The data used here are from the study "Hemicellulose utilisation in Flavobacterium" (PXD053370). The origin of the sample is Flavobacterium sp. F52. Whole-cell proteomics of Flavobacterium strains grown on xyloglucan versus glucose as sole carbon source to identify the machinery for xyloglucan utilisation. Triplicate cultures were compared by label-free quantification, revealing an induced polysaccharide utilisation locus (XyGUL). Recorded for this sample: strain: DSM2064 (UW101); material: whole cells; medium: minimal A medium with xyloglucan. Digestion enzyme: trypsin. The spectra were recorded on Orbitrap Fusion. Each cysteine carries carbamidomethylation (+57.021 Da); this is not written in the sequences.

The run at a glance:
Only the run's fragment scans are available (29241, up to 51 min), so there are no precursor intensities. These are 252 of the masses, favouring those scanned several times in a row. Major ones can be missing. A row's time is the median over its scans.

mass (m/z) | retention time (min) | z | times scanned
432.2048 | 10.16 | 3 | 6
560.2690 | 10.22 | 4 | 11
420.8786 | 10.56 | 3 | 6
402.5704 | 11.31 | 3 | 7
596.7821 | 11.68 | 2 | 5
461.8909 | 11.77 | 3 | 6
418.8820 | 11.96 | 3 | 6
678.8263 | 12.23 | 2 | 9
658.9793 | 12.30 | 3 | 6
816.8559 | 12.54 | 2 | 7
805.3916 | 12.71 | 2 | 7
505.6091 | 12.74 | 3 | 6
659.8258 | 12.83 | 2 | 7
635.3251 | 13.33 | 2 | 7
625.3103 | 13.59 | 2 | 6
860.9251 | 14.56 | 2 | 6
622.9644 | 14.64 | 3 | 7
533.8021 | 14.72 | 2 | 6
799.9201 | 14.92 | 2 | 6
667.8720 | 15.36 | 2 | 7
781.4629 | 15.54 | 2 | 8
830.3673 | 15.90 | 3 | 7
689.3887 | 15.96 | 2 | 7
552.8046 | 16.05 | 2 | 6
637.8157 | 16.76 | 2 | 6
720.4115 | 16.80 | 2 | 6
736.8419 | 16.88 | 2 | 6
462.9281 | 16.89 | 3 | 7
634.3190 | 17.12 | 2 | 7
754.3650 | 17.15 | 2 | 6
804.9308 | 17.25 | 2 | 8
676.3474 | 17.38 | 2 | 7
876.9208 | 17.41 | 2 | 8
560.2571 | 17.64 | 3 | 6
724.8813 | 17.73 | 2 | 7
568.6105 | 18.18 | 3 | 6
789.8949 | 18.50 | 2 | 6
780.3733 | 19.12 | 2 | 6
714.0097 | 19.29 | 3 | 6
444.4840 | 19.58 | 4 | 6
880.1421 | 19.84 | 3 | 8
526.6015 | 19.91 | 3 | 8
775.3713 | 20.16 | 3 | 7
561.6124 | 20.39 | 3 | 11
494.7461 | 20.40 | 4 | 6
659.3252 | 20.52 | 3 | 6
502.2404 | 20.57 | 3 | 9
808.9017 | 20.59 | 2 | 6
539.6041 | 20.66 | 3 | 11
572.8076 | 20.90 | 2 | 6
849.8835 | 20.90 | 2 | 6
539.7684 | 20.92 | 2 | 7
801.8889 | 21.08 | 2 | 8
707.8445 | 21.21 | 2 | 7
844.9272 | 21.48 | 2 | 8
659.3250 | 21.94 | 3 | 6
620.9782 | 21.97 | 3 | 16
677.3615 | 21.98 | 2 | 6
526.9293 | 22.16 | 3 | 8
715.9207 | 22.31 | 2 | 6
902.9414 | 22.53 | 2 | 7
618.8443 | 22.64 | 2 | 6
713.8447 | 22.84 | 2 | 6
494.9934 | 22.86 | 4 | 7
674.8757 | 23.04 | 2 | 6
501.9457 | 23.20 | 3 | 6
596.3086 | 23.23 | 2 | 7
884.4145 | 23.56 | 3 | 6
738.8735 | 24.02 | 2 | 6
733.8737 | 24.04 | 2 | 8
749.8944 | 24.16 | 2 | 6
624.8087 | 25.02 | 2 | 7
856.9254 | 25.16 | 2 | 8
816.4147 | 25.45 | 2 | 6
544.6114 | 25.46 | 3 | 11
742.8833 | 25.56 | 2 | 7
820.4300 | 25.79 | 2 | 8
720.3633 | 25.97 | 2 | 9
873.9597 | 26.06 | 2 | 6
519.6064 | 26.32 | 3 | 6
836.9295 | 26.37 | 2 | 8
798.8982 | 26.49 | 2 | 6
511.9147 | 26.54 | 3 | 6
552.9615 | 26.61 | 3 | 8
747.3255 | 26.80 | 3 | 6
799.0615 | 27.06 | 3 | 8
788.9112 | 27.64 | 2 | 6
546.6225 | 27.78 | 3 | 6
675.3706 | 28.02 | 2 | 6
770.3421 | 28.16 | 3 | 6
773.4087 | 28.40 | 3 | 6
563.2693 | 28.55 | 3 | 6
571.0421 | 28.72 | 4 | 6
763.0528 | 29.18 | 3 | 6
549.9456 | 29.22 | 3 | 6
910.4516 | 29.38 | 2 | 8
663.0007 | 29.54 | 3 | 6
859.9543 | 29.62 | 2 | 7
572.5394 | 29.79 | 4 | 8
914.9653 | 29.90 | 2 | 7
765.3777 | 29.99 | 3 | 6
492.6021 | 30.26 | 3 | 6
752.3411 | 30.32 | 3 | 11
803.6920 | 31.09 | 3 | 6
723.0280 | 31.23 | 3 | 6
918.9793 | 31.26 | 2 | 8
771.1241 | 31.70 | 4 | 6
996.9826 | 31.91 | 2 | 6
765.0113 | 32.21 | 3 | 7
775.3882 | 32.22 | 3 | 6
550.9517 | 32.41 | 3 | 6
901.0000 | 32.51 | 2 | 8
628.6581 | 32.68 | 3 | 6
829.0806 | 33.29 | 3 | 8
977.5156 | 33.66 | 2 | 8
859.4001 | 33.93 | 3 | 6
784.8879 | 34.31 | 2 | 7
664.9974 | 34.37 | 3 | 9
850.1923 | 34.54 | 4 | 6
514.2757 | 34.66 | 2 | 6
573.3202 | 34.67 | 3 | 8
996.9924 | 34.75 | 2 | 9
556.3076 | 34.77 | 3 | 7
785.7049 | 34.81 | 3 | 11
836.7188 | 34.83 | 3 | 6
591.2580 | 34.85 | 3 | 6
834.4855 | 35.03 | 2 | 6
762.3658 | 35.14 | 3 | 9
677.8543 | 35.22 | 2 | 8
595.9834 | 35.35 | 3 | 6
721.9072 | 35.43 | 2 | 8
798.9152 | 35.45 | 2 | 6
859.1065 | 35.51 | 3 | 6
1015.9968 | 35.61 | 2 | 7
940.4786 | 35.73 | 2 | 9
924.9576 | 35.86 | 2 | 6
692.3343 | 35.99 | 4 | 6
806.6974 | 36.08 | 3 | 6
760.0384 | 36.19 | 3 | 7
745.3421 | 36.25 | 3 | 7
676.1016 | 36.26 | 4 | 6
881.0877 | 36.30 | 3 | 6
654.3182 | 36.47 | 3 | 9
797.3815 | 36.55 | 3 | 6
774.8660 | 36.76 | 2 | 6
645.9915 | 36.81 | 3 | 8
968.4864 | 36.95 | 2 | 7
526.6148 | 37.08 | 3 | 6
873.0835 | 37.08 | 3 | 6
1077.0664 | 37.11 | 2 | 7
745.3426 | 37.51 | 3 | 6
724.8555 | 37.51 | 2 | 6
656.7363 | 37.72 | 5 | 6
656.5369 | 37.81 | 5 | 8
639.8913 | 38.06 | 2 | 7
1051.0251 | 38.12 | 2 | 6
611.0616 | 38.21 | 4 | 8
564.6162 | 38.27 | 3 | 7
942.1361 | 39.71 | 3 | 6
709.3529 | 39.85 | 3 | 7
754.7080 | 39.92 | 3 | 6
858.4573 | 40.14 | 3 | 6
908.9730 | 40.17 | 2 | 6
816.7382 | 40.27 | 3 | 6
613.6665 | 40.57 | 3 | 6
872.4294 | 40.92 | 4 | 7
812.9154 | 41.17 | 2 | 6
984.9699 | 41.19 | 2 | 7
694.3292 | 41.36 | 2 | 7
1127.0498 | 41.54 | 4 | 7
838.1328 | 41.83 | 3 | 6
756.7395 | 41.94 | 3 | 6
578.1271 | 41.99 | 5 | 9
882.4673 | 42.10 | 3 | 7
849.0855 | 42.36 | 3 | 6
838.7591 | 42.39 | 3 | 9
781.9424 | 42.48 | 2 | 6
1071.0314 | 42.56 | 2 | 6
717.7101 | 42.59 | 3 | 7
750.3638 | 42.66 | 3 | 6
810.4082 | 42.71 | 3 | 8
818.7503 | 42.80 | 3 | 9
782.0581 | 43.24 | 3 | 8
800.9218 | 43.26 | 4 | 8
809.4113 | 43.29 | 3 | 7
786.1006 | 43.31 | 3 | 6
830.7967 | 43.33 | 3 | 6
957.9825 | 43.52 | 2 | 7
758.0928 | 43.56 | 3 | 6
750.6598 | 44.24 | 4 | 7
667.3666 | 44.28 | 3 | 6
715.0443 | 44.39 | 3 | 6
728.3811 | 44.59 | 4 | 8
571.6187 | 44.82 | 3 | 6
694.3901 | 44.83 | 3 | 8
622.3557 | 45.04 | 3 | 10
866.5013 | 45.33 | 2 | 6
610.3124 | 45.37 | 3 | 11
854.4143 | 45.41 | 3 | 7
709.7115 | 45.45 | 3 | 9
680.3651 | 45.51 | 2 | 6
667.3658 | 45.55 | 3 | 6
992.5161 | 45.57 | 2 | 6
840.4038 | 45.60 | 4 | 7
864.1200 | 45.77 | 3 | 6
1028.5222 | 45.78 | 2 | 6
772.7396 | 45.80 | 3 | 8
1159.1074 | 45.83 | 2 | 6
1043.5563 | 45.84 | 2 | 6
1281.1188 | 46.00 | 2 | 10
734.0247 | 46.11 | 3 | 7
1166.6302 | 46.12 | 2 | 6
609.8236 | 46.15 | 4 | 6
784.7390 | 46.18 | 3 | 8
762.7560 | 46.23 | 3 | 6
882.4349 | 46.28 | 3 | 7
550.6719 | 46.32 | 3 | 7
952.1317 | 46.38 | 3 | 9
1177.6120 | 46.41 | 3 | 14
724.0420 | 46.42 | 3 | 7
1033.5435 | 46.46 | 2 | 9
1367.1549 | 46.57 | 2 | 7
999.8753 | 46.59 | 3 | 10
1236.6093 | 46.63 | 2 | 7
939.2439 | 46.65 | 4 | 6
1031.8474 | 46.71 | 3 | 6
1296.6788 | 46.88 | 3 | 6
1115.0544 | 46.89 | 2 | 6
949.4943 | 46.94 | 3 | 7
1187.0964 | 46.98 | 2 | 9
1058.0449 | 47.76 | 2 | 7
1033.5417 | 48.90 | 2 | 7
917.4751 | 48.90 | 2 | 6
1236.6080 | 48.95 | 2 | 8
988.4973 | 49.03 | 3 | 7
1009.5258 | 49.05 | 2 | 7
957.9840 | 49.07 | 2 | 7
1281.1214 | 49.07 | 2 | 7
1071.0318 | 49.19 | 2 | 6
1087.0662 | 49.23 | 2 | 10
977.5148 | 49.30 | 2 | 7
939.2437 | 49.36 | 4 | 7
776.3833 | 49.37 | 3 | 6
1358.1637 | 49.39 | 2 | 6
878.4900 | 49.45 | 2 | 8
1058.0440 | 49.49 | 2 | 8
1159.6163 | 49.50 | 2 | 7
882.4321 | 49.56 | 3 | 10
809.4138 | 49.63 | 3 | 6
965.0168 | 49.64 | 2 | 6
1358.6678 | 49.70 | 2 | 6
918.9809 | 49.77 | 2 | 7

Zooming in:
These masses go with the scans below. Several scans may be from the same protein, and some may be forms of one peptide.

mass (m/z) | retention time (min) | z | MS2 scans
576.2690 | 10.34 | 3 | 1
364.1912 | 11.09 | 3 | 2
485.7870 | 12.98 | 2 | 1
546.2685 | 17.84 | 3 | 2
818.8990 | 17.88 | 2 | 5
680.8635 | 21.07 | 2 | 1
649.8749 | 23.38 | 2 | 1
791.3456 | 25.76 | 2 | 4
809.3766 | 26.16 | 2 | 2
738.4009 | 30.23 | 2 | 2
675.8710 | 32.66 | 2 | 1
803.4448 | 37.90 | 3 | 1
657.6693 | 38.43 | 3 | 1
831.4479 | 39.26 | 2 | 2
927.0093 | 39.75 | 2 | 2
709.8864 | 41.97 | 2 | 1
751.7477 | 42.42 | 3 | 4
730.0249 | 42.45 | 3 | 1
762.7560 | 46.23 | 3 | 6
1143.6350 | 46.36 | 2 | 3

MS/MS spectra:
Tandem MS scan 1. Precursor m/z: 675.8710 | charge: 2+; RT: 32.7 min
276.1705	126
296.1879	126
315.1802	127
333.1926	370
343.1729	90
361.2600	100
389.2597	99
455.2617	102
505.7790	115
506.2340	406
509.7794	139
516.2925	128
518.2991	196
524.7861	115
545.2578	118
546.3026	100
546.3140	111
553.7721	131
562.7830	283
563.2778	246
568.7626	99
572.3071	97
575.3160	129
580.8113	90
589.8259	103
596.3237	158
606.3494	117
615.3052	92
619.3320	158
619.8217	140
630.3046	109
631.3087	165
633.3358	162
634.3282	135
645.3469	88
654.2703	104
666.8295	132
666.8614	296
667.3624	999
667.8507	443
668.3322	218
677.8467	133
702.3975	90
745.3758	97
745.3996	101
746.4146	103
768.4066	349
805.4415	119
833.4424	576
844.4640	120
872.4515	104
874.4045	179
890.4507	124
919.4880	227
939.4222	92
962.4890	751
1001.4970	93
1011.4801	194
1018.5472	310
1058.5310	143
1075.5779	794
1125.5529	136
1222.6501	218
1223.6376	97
Fragment ions:
333.1926	y2 +WK
546.3026	y4 +NV
633.3358	y5 +S
746.4146	y6 +I
833.4424	y7 +S
962.4890	y8 +E
1075.5779	y9 +I
1222.6501	y10 +F
276.1705	b2 +KF
389.2597	b3 +I
518.2991	b4 +E
805.4415	b7 +SIS
919.4880	b8 +N
1018.5472	b9 +V
509.7794	b9 2+
315.1802	y2-H2O
1058.5310	y9-NH3
361.2600	a3
666.8614	prec-H2O 2+
667.3624	prec-NH3 2+
Best hit: KFIESISNVWK, 0.50 / KFIESLSNVWK, 0.50
Source protein: Protein translocase subunit SecY (secY, A0A1G5J7X1, Flavobacterium anhuiense)

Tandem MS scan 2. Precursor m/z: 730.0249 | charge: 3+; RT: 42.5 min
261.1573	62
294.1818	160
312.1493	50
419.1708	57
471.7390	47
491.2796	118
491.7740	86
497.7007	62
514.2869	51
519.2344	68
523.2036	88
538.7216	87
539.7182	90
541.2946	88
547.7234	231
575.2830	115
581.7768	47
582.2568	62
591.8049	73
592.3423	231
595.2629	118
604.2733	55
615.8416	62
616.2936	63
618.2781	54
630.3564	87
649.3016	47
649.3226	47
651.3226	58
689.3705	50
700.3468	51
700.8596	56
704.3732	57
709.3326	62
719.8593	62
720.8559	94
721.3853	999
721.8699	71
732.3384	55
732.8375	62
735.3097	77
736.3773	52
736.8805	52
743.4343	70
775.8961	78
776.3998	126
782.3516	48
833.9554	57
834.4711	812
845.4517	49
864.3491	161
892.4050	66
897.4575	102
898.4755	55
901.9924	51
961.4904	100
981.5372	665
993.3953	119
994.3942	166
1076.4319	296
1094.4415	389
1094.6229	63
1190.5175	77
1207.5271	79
Fragment ions:
294.1818	y2 +FK
592.3423	y5 +NAL
721.3853	y6 +E
834.4711	y7 +L
981.5372	y8 +F
491.2796	y8 2+
1094.6229	y9 +I
519.2344	b4
735.3097	b6 +TD
864.3491	b7 +E
993.3953	b8 +E
1094.4415	b9 +T
547.7234	b9 2+
1207.5271	b10 +I
604.2733	b10 2+
775.8961	y13-H2O 2+
1076.4319	b9-H2O
538.7216	b9-H2O 2+
595.2629	b10-H2O 2+
261.1573	IF internal
776.3998	y13-H2O 2+ iso1
Best hit: AFYHTDEETIFLENALFK, 0.99
Source protein: Acetolactate synthase small subunit (NU08_2232, A0A444VYS1, Flavobacterium anhuiense)

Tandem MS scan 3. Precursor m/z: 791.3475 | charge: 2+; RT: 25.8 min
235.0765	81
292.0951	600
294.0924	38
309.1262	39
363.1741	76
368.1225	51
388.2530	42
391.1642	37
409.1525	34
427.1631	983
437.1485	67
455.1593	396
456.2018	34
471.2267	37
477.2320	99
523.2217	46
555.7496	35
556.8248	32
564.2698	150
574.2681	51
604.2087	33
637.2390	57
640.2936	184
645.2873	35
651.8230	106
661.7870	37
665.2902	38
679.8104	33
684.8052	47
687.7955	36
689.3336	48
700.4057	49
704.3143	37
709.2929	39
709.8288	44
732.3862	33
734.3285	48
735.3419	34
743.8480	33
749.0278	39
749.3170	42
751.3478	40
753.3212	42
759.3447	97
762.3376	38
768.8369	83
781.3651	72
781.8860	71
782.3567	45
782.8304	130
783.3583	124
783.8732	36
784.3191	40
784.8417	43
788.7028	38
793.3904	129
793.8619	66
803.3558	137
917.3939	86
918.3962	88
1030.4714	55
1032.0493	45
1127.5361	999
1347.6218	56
Fragment ions:
477.2320	y4
640.2936	y5 +Y
803.3558	y6 +Y
917.3939	y7 +N
1030.4714	y8 +L
1127.5361	y9 +P
564.2698	y9 2+
1347.6218	y11 +GY
235.0765	b2 +SM(+15.99)
292.0951	b3 +G
455.1593	b4 +Y
665.2902	b6 +PL
555.7496	y9-NH3 2+
437.1485	b4-H2O
427.1631	a4
759.3447	prec-CH4SO 2+
782.8304	prec-NH3 2+
918.3962	y7 iso1
Best hit: SM(+15.99)GYPLNYYDNTK, 0.99
Source protein: Citrate synthase (NU08_3090, A0A444VWD6, Flavobacterium anhuiense)

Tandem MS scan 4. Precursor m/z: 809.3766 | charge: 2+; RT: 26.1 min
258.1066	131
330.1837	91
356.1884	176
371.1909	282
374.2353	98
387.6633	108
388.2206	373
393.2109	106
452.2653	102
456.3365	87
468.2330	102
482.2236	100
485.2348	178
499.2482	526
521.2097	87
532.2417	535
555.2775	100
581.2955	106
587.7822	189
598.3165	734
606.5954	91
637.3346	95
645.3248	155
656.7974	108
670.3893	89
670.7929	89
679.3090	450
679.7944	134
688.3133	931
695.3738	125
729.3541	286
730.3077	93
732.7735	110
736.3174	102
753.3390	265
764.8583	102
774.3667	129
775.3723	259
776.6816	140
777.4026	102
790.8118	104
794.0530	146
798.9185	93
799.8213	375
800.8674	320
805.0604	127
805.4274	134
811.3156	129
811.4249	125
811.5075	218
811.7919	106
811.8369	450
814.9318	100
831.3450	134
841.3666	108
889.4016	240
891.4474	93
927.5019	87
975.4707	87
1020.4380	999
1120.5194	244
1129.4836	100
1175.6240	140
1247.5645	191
Fragment ions:
532.2417	y4
645.3248	y5 +I
774.3667	y6 +E
889.4016	y7 +D
1020.4380	y8 +M
1247.5645	y10 +QV
688.3133	y11 2+ +Q
371.1909	b3 +IEQ
499.2482	b4 +Q
598.3165	b5 +V
729.3541	b6 +M
679.3090	y11-H2O 2+
679.7944	y11-NH3 2+
482.2236	b4-NH3
581.2955	b5-NH3
800.8674	prec-NH3 2+
258.1066	EQ internal
356.1884	QQV internal
485.2348	EQQV internal
Best hit: IEQQVMDEINENR, 0.99

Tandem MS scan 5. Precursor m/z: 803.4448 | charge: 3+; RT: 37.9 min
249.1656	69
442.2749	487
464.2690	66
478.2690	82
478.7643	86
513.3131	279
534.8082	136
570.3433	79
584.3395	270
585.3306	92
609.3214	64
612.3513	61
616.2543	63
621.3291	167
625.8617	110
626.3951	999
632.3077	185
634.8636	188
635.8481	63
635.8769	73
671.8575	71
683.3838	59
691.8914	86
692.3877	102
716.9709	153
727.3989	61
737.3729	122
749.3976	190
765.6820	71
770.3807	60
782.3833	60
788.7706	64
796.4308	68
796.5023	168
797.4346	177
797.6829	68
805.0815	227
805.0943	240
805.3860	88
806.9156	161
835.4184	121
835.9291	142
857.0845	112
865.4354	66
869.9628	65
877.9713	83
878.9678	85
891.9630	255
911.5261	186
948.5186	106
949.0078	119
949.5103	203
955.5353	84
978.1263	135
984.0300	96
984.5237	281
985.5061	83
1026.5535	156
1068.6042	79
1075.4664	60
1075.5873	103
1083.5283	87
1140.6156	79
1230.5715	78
Fragment ions:
442.2749	y4
513.3131	y5 +A
626.3951	y6 +L
796.5023	y8 +GI
911.5261	y9 +D
1026.5535	y10 +D
1140.6156	y11 +N
621.3291	y12 2+ +T
727.3989	y14 2+ +LV
632.3077	b5
955.5353	b8 +PLI
478.2690	b8 2+
1068.6042	b9 +L
534.8082	b9 2+
584.3395	b10 2+ +V
634.8636	b11 2+ +T
691.8914	b12 2+ +N
749.3976	b13 2+ +D
806.9156	b14 2+ +D
835.4184	b15 2+ +G
891.9630	b16 2+ +I
948.5186	b17 2+ +L
984.0300	b18 2+ +A
625.8617	b11-H2O 2+
683.3838	b12-NH3 2+
797.4346	prec-H2O 3+
692.3877	b12 2+ iso1
Best hit: MKDEKPLILVTNDDGILAPGIR, 0.99

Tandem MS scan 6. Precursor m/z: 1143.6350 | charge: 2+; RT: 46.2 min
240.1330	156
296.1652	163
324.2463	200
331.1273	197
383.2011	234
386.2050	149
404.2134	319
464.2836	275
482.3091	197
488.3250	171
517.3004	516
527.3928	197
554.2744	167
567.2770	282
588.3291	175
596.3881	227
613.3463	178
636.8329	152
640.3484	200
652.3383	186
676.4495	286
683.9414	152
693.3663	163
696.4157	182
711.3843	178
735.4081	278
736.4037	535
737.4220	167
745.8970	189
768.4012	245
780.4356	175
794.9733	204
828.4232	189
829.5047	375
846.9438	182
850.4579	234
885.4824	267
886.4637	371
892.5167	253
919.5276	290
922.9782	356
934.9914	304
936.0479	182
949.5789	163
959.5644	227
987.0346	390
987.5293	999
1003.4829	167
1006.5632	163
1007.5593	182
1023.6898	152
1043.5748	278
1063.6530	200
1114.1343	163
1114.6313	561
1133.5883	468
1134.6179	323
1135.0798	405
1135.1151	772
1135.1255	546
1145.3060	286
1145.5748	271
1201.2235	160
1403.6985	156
Fragment ions:
404.2134	y3 +EQK
517.3004	y4 +I
588.3291	y5 +A
735.4081	y6 +F
919.5276	y8 +AI
987.0346	y18 2+
1043.5748	y19 2+ +L
696.4157	b7
885.4824	b17 2+
1006.5632	b19 2+ +IE
386.2050	y3-H2O
464.2836	b5-H2O
711.3843	b14-NH3 2+
1134.6179	prec-H2O 2+
1135.1151	prec-NH3 2+
1135.1255	prec-H2O 2+ iso1
Best hit: ISLPALTEKDIADAIFAIEQK, 0.90
Source protein: Pyruvate kinase (NU08_0745, A0A444W269, Flavobacterium anhuiense)

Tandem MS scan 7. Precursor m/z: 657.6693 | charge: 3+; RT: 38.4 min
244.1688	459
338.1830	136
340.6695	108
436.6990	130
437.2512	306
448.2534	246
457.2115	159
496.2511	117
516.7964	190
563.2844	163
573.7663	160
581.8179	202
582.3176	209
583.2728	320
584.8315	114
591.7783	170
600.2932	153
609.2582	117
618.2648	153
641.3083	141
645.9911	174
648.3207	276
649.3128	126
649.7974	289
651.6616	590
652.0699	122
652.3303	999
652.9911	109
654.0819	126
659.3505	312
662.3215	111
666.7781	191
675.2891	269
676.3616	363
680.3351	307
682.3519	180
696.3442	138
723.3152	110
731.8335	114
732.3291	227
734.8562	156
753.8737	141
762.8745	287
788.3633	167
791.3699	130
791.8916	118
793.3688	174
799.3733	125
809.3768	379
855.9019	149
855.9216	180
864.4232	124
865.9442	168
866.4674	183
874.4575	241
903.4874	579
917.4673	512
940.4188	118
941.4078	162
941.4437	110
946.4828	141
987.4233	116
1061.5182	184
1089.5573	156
Fragment ions:
244.1688	y2 +PK
448.2534	y4 +GF
563.2844	y5 +D
676.3616	y6 +I
903.4874	y8 +NI
581.8179	y10 2+ +MK
917.4673	y16 2+
338.1830	b3 +HSL
437.2512	b4 +V
680.3351	b6 +NE
340.6695	b6 2+
809.3768	b7 +E
940.4188	b8 +M
591.7783	b10 2+ +KN
648.3207	b11 2+ +I
864.4232	b15 2+
659.3505	y6-NH3
662.3215	b6-H2O
791.3699	b7-H2O
583.2728	b10-NH3 2+
696.3442	b12-NH3 2+
753.8737	b13-NH3 2+
855.9019	b15-NH3 2+
651.6616	prec-H2O 3+
582.3176	y10 2+ iso1
Best hit: HSLVNEEMKNIIDGFPK, 0.99
Source protein: Citrate synthase (NU08_3090, A0A444VWD6, Flavobacterium anhuiense)

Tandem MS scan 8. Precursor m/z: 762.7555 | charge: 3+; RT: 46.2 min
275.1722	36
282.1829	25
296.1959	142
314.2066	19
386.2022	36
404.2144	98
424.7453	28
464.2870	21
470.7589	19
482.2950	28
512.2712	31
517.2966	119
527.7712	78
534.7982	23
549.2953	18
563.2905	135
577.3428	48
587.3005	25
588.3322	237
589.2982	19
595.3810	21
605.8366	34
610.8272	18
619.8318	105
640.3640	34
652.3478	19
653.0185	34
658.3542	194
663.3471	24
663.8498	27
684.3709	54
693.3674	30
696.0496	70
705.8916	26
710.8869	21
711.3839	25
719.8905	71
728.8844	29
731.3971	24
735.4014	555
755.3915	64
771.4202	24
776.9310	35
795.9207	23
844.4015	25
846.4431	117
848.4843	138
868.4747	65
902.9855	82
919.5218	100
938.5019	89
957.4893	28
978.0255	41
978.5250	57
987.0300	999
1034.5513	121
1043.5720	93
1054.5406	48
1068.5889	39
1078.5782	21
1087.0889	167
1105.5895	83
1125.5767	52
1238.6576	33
Same neutral mass as scan 6, at another charge and at about the same time. Recurring here: scan 6's y3, y4, y5, y6, y8, y18 2+ and y19 2+.
Fragment ions:
275.1722	y2 +QK
404.2144	y3 +E
517.2966	y4 +I
588.3322	y5 +A
735.4014	y6 +F
848.4843	y7 +I
424.7453	y7 2+
919.5218	y8 +A
1034.5513	y9 +D
1105.5895	y10 +A
731.3971	y13 2+ +KDI
795.9207	y14 2+ +E
846.4431	y15 2+ +T
902.9855	y16 2+ +L
938.5019	y17 2+ +A
987.0300	y18 2+ +P
658.3542	y18 3+
1043.5720	y19 2+ +L
696.0496	y19 3+
1087.0889	y20 2+ +S
314.2066	b3 +ISL
482.2950	b5 +PA
595.3810	b6 +L
1068.5889	b10
534.7982	b10 2+
684.3709	b13 2+ +IAD
719.8905	b14 2+ +A
386.2022	y3-H2O
978.0255	y18-H2O 2+
978.5250	y18-NH3 2+
1078.5782	y20-NH3 2+
296.1959	b3-H2O
464.2870	b5-H2O
710.8869	b14-H2O 2+
711.3839	b14-NH3 2+
282.1829	LPA internal
512.2712	PALTE internal
640.3640	PALTEK internal
Best hit: ISLPALTEKDIADAIFAIEQK, 0.99
Source protein: Pyruvate kinase (NU08_0745, A0A444W269, Flavobacterium anhuiense)

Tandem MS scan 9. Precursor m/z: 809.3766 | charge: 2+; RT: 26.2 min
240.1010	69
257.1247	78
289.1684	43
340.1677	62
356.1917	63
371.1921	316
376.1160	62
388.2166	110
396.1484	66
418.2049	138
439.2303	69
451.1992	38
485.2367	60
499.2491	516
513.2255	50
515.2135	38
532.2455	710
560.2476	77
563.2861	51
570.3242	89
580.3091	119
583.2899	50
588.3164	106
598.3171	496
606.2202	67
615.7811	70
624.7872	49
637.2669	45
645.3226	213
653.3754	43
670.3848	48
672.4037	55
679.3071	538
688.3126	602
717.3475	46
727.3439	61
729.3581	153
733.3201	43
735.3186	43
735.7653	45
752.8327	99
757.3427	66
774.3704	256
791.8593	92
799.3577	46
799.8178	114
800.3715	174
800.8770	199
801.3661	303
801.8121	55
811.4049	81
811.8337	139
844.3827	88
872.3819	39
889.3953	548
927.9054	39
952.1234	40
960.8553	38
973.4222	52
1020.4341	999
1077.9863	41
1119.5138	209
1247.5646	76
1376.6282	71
The same precursor as scan 4 and at about the same time. The peaks in common include scan 4's b6, y4, y5, y6, y7, y8, y10 and y11 2+.
Fragment ions:
418.2049	y3 +ENR
532.2455	y4 +N
645.3226	y5 +I
774.3704	y6 +E
889.3953	y7 +D
1020.4341	y8 +M
1119.5138	y9 +V
560.2476	y9 2+
1247.5646	y10 +Q
688.3126	y11 2+ +Q
752.8327	y12 2+ +E
371.1921	b3 +IEQ
499.2491	b4 +Q
598.3171	b5 +V
729.3581	b6 +M
844.3827	b7 +D
973.4222	b8 +E
515.2135	y4-NH3
757.3427	y6-NH3
872.3819	y7-NH3
615.7811	y10-NH3 2+
679.3071	y11-H2O 2+
580.3091	b5-H2O
570.3242	a5
800.3715	prec-H2O 2+
257.1247	QQ internal
356.1917	QQV internal
376.1160	MDE internal
485.2367	EQQV internal
800.8770	prec-H2O 2+ iso1
Best hit: IEQQVMDEINENR, 0.99

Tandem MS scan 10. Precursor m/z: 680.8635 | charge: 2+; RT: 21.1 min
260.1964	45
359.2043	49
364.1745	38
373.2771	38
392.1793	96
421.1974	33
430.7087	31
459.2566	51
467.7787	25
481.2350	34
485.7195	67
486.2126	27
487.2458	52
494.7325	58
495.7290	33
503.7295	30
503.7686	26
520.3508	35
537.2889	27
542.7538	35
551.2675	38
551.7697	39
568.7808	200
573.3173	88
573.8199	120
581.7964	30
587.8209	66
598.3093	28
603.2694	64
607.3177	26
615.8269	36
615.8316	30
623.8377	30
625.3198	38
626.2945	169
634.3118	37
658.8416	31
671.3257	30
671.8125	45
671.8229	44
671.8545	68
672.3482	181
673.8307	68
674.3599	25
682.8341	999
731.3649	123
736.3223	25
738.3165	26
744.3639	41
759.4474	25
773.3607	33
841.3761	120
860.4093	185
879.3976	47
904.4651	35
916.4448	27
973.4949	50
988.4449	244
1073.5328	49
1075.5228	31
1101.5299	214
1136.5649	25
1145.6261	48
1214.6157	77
Fragment ions:
260.1964	y2 +IK
373.2771	y3 +I
520.3508	y4 +F
1145.6261	y9
573.3173	y9 2+
623.8377	y10 2+ +T
841.3761	b7
988.4449	b8 +F
1101.5299	b9 +I
551.2675	b9 2+
1214.6157	b10 +I
485.7195	b8-H2O 2+
486.2126	b8-NH3 2+
542.7538	b9-NH3 2+
1073.5328	a9
671.8545	prec-H2O 2+
672.3482	prec-NH3 2+
773.3607	PDRQEF internal
551.7697	b9 2+ iso1
573.8199	y9 2+ iso1
Best hit: NTPDRQEFIIK, 0.99
Source protein: DNA topoisomerase (ATP-hydrolyzing) (EJB19_08465, A0AA94EZU8, Flavobacterium columnare)

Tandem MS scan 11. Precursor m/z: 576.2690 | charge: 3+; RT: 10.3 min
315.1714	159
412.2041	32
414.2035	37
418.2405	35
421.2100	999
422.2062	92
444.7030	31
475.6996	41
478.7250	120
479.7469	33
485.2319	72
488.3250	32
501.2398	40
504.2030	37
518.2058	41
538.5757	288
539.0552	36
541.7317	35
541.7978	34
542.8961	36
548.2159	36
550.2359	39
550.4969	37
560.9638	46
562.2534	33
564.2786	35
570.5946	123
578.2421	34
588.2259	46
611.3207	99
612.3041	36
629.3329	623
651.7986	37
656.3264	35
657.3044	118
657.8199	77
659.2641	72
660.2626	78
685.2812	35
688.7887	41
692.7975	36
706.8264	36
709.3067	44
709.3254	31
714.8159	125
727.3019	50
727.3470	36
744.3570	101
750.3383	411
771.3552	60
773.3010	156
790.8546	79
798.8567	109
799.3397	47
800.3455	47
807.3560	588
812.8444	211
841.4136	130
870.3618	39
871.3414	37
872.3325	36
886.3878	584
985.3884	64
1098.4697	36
Fragment ions:
418.2405	y3 +RDK
629.3329	y5 +PN
315.1714	y5 2+
744.3570	y6 +D
841.4136	y7 +P
421.2100	y7 2+
478.7250	y8 2+ +D
657.3044	y11 2+ +KND
714.8159	y12 2+ +D
750.3383	y13 2+ +A
807.3560	y14 2+ +N
538.5757	y14 3+
414.2035	b4
656.3264	b6 +KN
771.3552	b7 +D
886.3878	b8 +D
1098.4697	b10 +PD
790.8546	b14 2+
611.3207	y5-H2O
612.3041	y5-NH3
727.3470	y6-NH3
412.2041	y7-H2O 2+
798.8567	y14-NH3 2+
570.5946	prec-NH3 3+
Best hit: INADKNDDPDPNRDK, 0.99

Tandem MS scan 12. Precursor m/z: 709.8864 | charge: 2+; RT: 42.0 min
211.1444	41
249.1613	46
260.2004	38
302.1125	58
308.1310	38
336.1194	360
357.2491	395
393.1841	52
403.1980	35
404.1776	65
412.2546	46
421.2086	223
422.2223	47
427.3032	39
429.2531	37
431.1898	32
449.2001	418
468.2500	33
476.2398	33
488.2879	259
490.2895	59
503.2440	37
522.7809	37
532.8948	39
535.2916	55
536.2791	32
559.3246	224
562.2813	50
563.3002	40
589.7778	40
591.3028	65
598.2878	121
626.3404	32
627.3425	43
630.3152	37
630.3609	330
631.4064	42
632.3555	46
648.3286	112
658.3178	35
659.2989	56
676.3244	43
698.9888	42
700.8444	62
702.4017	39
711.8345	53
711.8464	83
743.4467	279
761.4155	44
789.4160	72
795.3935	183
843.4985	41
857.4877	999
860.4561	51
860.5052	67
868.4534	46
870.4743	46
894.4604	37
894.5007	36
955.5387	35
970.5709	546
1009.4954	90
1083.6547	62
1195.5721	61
Fragment ions:
260.2004	y2 +IK
357.2491	y3 +P
488.2879	y4 +M
559.3246	y5 +A
630.3609	y6 +A
743.4467	y7 +L
857.4877	y8 +N
429.2531	y8 2+
970.5709	y9 +I
1083.6547	y10 +L
336.1194	b3 +GDY
449.2001	b4 +L
562.2813	b5 +I
676.3244	b6 +N
789.4160	b7 +L
860.4561	b8 +A
431.1898	b4-H2O
658.3178	b6-H2O
659.2989	b6-NH3
421.2086	a4
648.3286	a6
761.4155	a7
211.1444	PI internal
412.2546	INLA internal
Best hit: GDYLINLAAMPIK, 0.99
Source protein: Pyruvate kinase (NU08_0745, A0A444W269, Flavobacterium anhuiense)

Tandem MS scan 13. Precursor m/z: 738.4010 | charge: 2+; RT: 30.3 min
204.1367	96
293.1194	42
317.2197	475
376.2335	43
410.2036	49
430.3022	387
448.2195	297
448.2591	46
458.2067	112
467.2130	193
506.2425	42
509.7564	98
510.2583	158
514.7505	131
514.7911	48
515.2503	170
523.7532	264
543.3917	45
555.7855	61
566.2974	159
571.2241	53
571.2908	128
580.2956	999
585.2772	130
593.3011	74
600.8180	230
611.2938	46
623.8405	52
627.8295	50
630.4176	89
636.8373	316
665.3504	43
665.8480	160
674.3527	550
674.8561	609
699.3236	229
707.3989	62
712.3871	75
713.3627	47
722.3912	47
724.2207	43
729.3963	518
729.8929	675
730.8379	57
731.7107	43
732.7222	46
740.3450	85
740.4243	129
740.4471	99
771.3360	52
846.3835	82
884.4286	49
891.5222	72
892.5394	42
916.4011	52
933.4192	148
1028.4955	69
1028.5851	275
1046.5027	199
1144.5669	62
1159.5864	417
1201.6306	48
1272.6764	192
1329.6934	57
Fragment ions:
204.1367	y2 +GK
317.2197	y3 +I
430.3022	y4 +L
543.3917	y5 +I
630.4176	y6 +S
891.5222	y8 +NF
1028.5851	y9 +H
514.7911	y9 2+
600.8180	y11 2+ +GD
674.3527	y12 2+ +F
448.2195	b4
585.2772	b5 +H
699.3236	b6 +N
846.3835	b7 +F
933.4192	b8 +S
467.2130	b8 2+
1046.5027	b9 +I
523.7532	b9 2+
1159.5864	b10 +L
580.2956	b10 2+
1272.6764	b11 +I
636.8373	b11 2+
1329.6934	b12 +G
665.3504	b12 2+
665.8480	y12-NH3 2+
916.4011	b8-NH3
458.2067	b8-H2O 2+
1028.4955	b9-H2O
514.7505	b9-H2O 2+
515.2503	b9-NH3 2+
571.2908	b10-H2O 2+
627.8295	b11-H2O 2+
729.3963	prec-H2O 2+
729.8929	prec-NH3 2+
674.8561	y12 2+ iso1
Best hit: KFGDHNFSILIGK, 0.99

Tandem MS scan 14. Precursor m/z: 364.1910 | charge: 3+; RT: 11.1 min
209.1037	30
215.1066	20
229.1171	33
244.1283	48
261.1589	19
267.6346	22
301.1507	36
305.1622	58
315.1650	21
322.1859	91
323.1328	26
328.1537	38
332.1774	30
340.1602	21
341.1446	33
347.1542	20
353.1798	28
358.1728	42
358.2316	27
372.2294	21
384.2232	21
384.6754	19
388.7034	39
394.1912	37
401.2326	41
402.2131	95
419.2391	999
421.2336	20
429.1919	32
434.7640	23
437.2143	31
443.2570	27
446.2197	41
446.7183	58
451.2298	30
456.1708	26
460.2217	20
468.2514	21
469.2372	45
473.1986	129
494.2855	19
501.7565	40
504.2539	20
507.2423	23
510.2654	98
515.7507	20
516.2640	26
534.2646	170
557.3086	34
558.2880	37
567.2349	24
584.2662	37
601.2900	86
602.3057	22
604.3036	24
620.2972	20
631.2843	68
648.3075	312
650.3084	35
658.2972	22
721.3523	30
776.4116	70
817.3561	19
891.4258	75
Fragment ions:
322.1859	y2 +FR
419.2391	y3 +P
534.2646	y4 +D
267.6346	y4 2+
648.3075	y5 +N
776.4116	y6 +K
388.7034	y6 2+
891.4258	y7 +D
446.2197	y7 2+
510.2654	y8 2+ +K
315.1650	b3 +AKD
443.2570	b4 +K
557.3086	b5 +N
305.1622	y2-NH3
402.2131	y3-NH3
516.2640	y4-H2O
631.2843	y5-NH3
437.2143	y7-H2O 2+
501.7565	y8-NH3 2+
328.1537	b6-NH3 2+
244.1283	KD internal
358.1728	DKN internal
473.1986	DKND internal
Best hit: AKDKNDPFR, 0.99
Source protein: Citrate synthase (NU08_3090, A0A444VWD6, Flavobacterium anhuiense)

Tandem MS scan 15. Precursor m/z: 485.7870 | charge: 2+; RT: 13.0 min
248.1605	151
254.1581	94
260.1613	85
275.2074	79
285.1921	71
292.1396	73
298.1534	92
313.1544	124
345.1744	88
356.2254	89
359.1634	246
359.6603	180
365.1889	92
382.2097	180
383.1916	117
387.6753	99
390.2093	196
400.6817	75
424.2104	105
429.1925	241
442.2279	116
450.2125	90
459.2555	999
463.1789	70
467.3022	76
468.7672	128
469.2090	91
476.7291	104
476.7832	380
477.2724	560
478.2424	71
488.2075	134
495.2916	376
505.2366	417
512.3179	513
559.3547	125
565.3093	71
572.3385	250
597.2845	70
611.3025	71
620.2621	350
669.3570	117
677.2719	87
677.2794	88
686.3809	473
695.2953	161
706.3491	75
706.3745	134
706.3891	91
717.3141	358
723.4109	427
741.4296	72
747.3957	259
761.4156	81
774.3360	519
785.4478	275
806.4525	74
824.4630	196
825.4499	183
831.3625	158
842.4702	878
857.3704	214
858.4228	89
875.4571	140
Fragment ions:
248.1605	y2 +TK
459.2555	y4 +PN
572.3385	y5 +L
686.3809	y6 +N
785.4478	y7 +V
842.4702	y8 +G
285.1921	b3 +KGV
512.3179	b5 +NL
723.4109	b7 +PN
824.4630	b8 +T
345.1744	y3-NH3
442.2279	y4-NH3
669.3570	y6-NH3
825.4499	y8-NH3
382.2097	b4-NH3
495.2916	b5-NH3
706.3891	b7-NH3
806.4525	b8-H2O
476.7832	prec-H2O 2+
477.2724	prec-NH3 2+
Best hit: KGVNLPNTK, 0.99
Source protein: Pyruvate kinase (NU08_0745, A0A444W269, Flavobacterium anhuiense)

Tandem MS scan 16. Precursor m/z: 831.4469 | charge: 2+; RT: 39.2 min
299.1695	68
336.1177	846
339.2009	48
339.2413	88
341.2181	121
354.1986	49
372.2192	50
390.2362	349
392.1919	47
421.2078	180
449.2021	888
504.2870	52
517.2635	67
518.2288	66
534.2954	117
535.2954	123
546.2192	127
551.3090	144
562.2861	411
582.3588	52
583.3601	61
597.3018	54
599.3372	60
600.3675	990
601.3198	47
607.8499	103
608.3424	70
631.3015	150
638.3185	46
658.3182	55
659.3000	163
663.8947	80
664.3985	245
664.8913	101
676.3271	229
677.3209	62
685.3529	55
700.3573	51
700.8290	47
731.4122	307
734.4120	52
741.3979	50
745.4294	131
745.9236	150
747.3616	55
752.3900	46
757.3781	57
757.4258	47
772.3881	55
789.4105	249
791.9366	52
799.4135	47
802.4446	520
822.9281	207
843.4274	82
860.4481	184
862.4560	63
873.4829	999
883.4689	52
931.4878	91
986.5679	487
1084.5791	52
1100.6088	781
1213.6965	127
Relative to scan 12, the neutral mass is about 243.12 Da heavier. Recurring here: that scan's b3, b4, b5, b6, b7 and b8. Moved by the same mass: scan 12's y3 to 600.3675 (y5 here), y4 to 731.4122 (y6 here), y5 to 802.4446 (y7 here), y6 to 873.4829 (y8 here), y7 to 986.5679 (y9 here).
Fragment ions:
390.2362	y3 +KDK
600.3675	y5 +PI
731.4122	y6 +M
802.4446	y7 +A
873.4829	y8 +A
986.5679	y9 +L
1100.6088	y10 +N
1213.6965	y11 +I
663.8947	y12 2+ +L
745.4294	y13 2+ +Y
336.1177	b3 +GDY
449.2021	b4 +L
562.2861	b5 +I
676.3271	b6 +N
789.4105	b7 +L
860.4481	b8 +A
931.4878	b9 +A
372.2192	y3-H2O
582.3588	y5-H2O
658.3182	b6-H2O
659.3000	b6-NH3
772.3881	b7-NH3
843.4274	b8-NH3
421.2078	a4
822.9281	prec-NH3 2+
299.1695	NLA internal
341.2181	LIN internal
Best hit: GDYLINLAAMPIKDK, 0.99
Source protein: Pyruvate kinase (NU08_0745, A0A444W269, Flavobacterium anhuiense)

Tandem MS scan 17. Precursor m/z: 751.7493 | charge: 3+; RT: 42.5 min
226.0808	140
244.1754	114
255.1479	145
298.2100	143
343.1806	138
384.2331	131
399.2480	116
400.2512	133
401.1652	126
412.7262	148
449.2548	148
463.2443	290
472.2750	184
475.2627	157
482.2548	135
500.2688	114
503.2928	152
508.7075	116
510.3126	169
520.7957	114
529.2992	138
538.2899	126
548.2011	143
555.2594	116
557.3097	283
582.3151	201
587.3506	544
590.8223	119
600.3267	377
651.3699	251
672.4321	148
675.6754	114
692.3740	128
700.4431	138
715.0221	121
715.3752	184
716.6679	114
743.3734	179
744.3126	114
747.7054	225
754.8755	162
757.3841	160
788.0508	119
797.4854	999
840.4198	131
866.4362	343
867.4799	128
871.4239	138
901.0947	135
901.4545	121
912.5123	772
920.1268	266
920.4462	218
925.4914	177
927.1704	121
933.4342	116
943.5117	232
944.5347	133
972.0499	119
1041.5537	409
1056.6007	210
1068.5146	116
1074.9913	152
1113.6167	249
Fragment ions:
587.3506	y5
700.4431	y6 +I
797.4854	y7 +P
399.2480	y7 2+
912.5123	y8 +D
1041.5537	y9 +E
600.3267	b6
943.5117	b9 +LET
1056.6007	b10 +L
1113.6167	b11 +G
557.3097	b11 2+
590.8223	y11-NH3 2+
582.3151	b6-H2O
412.7262	b8-H2O 2+
925.4914	b9-H2O
401.1652	GVED internal
Best hit: KAATEVLETLGVEDPILDIAR, 0.90
Source protein: Citrate synthase (NU08_3090, A0A444VWD6, Flavobacterium anhuiense)

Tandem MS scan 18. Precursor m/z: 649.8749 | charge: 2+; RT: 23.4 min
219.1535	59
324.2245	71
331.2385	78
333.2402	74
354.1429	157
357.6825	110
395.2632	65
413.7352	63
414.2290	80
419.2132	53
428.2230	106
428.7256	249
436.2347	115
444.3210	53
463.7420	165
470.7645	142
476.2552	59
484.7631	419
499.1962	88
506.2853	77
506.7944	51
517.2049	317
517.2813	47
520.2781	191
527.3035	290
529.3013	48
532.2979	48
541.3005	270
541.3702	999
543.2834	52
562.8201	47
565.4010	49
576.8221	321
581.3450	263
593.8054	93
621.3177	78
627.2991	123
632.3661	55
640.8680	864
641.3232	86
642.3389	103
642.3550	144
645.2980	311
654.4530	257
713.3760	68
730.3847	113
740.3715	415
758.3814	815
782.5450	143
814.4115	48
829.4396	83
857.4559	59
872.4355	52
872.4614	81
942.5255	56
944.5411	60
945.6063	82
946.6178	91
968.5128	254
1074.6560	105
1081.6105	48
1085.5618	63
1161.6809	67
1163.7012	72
Fragment ions:
331.2385	y3 +IAK
444.3210	y4 +I
541.3702	y5 +P
654.4530	y6 +I
782.5450	y7 +K
945.6063	y8 +Y
1074.6560	y9 +E
1161.6809	y10 +S
581.3450	y10 2+
354.1429	b3 +HSE
517.2049	b4 +Y
645.2980	b5 +K
758.3814	b6 +I
428.2230	b7 2+ +P
968.5128	b8 +I
484.7631	b8 2+
1081.6105	b9 +I
541.3005	b9 2+
576.8221	b10 2+ +A
499.1962	b4-H2O
627.2991	b5-H2O
740.3715	b6-H2O
419.2132	b7-H2O 2+
476.2552	b8-NH3 2+
532.2979	b9-H2O 2+
730.3847	a6
640.8680	prec-H2O 2+
395.2632	PIIA internal
946.6178	y8 iso1
Best hit: HSEYKIPIIAK, 0.99
Source protein: a variant or close relative of Pyruvate kinase (NU08_0745, A0A444W269, Flavobacterium anhuiense)

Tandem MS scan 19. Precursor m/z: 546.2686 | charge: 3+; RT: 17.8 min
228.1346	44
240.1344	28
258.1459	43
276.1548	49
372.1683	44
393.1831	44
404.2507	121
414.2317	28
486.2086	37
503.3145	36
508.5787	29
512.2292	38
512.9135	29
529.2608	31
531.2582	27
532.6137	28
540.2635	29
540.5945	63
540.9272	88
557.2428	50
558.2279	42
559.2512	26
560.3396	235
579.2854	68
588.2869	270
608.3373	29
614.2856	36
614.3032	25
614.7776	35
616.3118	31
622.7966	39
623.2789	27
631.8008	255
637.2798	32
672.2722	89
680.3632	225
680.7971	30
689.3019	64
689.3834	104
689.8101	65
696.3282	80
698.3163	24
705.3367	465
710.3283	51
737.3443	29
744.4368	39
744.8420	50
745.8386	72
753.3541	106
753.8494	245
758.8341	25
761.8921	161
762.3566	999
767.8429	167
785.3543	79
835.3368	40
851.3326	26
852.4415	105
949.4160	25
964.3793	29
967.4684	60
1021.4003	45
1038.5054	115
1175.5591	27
Fragment ions:
276.1548	y2 +EK
404.2507	y3 +K
503.3145	y4 +V
560.3396	y5 +G
689.3834	y6 +E
852.4415	y7 +Y
967.4684	y8 +D
1038.5054	y9 +A
1175.5591	y10 +H
588.2869	y10 2+
631.8008	y11 2+ +S
705.3367	y12 2+ +F
762.3566	y13 2+ +N
228.1346	b2 +IN
785.3543	b7
393.1831	b7 2+
745.8386	b13 2+
258.1459	y2-H2O
579.2854	y10-H2O 2+
622.7966	y11-H2O 2+
623.2789	y11-NH3 2+
696.3282	y12-H2O 2+
753.3541	y13-H2O 2+
753.8494	y13-NH3 2+
540.2635	prec-H2O 3+
540.5945	prec-NH3 3+
414.2317	EGVK internal
486.2086	NFSH internal
540.9272	prec-NH3 3+ iso1
Best hit: INFSHADYEGVKEK, 0.99
Source protein: Pyruvate kinase (NU08_0745, A0A444W269, Flavobacterium anhuiense)

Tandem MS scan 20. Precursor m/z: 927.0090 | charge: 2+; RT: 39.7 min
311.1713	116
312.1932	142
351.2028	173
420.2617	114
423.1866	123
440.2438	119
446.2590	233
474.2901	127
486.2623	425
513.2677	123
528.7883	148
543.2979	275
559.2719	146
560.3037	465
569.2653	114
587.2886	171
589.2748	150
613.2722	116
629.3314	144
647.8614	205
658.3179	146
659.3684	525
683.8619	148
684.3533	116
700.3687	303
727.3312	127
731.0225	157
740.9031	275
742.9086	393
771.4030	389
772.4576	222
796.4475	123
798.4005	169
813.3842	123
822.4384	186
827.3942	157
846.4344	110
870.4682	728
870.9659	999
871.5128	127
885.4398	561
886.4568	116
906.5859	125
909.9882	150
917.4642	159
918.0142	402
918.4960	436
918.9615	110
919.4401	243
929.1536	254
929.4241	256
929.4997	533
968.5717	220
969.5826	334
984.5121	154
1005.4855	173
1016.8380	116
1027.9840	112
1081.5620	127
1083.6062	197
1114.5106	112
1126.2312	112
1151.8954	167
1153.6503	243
Fragment ions:
446.2590	y4
560.3037	y5 +N
659.3684	y6 +V
772.4576	y7 +I
871.5128	y8 +V
968.5717	y9 +P
1153.6503	y11 +AN
742.9086	y14 2+ +PYA
870.4682	y17 2+ +PTG
312.1932	b3 +LPT
629.3314	b6 +GPY
700.3687	b7 +A
771.4030	b8 +A
885.4398	b9 +N
1081.5620	b11 +PV
351.2028	b4-H2O
918.0142	prec-H2O 2+
918.4960	prec-NH3 2+
311.1713	NPV internal
870.9659	y17 2+ iso1
Best hit: LPTGPYAANPVIVNALDK, 0.99
Source protein: Citrate synthase (NU08_3090, A0A444VWD6, Flavobacterium anhuiense)

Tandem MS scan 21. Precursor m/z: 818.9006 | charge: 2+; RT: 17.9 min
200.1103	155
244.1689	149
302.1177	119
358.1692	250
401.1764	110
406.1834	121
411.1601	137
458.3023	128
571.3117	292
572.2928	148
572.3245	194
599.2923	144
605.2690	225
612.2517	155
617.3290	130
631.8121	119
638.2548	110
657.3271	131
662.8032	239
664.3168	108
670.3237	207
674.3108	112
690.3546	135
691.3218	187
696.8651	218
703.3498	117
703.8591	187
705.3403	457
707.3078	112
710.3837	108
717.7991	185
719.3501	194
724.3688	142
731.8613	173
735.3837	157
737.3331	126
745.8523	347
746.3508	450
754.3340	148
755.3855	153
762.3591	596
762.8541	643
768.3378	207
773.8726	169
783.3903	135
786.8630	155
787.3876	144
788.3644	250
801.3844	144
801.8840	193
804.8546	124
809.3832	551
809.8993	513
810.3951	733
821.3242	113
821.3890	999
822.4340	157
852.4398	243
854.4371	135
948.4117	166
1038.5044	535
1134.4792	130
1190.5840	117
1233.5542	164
Same neutral mass as scan 19, in a different charge state and at about the same time. The peaks in common include scan 19's b13 2+, y7, y9, y11 2+, y12 2+ and y13 2+.
Fragment ions:
852.4398	y7
1038.5044	y9 +AD
631.8121	y11 2+ +SH
705.3403	y12 2+ +F
762.3591	y13 2+ +N
599.2923	b5
670.3237	b6 +A
948.4117	b8 +DY
1134.4792	b10 +EG
1233.5542	b11 +V
745.8523	b13 2+ +KE
358.1692	b3-NH3
768.3378	b7-NH3
737.3331	b13-NH3 2+
809.8993	prec-H2O 2+
810.3951	prec-NH3 2+
411.1601	SHAD internal
746.3508	b13 2+ iso1
762.8541	y13 2+ iso1
Best hit: INFSHADYEGVKEK, 0.99
Source protein: Pyruvate kinase (NU08_0745, A0A444W269, Flavobacterium anhuiense)

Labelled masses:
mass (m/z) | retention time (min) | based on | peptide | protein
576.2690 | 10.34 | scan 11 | INADKNDDPDPNRDK | -
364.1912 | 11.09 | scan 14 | AKDKNDPFR | Citrate synthase (A0A444VWD6)
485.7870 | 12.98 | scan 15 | KGVNLPNTK | Pyruvate kinase (A0A444W269)
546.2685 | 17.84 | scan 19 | INFSHADYEGVKEK | Pyruvate kinase (A0A444W269)
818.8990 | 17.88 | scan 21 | INFSHADYEGVKEK | Pyruvate kinase (A0A444W269)
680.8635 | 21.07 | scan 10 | NTPDRQEFIIK | DNA topoisomerase (ATP-hydrolyzing) (A0AA94EZU8)
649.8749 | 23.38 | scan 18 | HSEYKIPIIAK | a variant or close relative of Pyruvate kinase (A0A444W269)
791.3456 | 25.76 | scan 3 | SM(+15.99)GYPLNYYDNTK | Citrate synthase (A0A444VWD6)
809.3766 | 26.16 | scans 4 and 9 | IEQQVMDEINENR | -
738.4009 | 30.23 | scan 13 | KFGDHNFSILIGK | -
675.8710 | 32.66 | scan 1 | KFIESISNVWK (I or L uncertain) | secY
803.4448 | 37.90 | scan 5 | MKDEKPLILVTNDDGILAPGIR | -
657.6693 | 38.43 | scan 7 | HSLVNEEMKNIIDGFPK | Citrate synthase (A0A444VWD6)
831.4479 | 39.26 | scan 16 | GDYLINLAAMPIKDK | Pyruvate kinase (A0A444W269)
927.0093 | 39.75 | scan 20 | LPTGPYAANPVIVNALDK | Citrate synthase (A0A444VWD6)
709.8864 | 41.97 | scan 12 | GDYLINLAAMPIK | Pyruvate kinase (A0A444W269)
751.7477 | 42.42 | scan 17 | KAATEVLETLGVEDPILDIAR | Citrate synthase (A0A444VWD6)
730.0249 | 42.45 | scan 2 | AFYHTDEETIFLENALFK | Acetolactate synthase small subunit (A0A444VYS1)
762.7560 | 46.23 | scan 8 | ISLPALTEKDIADAIFAIEQK | Pyruvate kinase (A0A444W269)
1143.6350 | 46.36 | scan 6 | ISLPALTEKDIADAIFAIEQK | Pyruvate kinase (A0A444W269)

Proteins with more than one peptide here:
- Scans 3, 7, 14, 17 and 20: 5 peptides of Citrate synthase (NU08_3090, A0A444VWD6, Flavobacterium anhuiense). These scans cover residues 110-126, 179-191, 204-221, 292-300 and 321-341 of its 425 residues.
- Scans 6, 8, 12, 15, 16, 18, 19 and 21: 6 peptides of Pyruvate kinase (NU08_0745, A0A444W269, Flavobacterium anhuiense) or of its close relatives.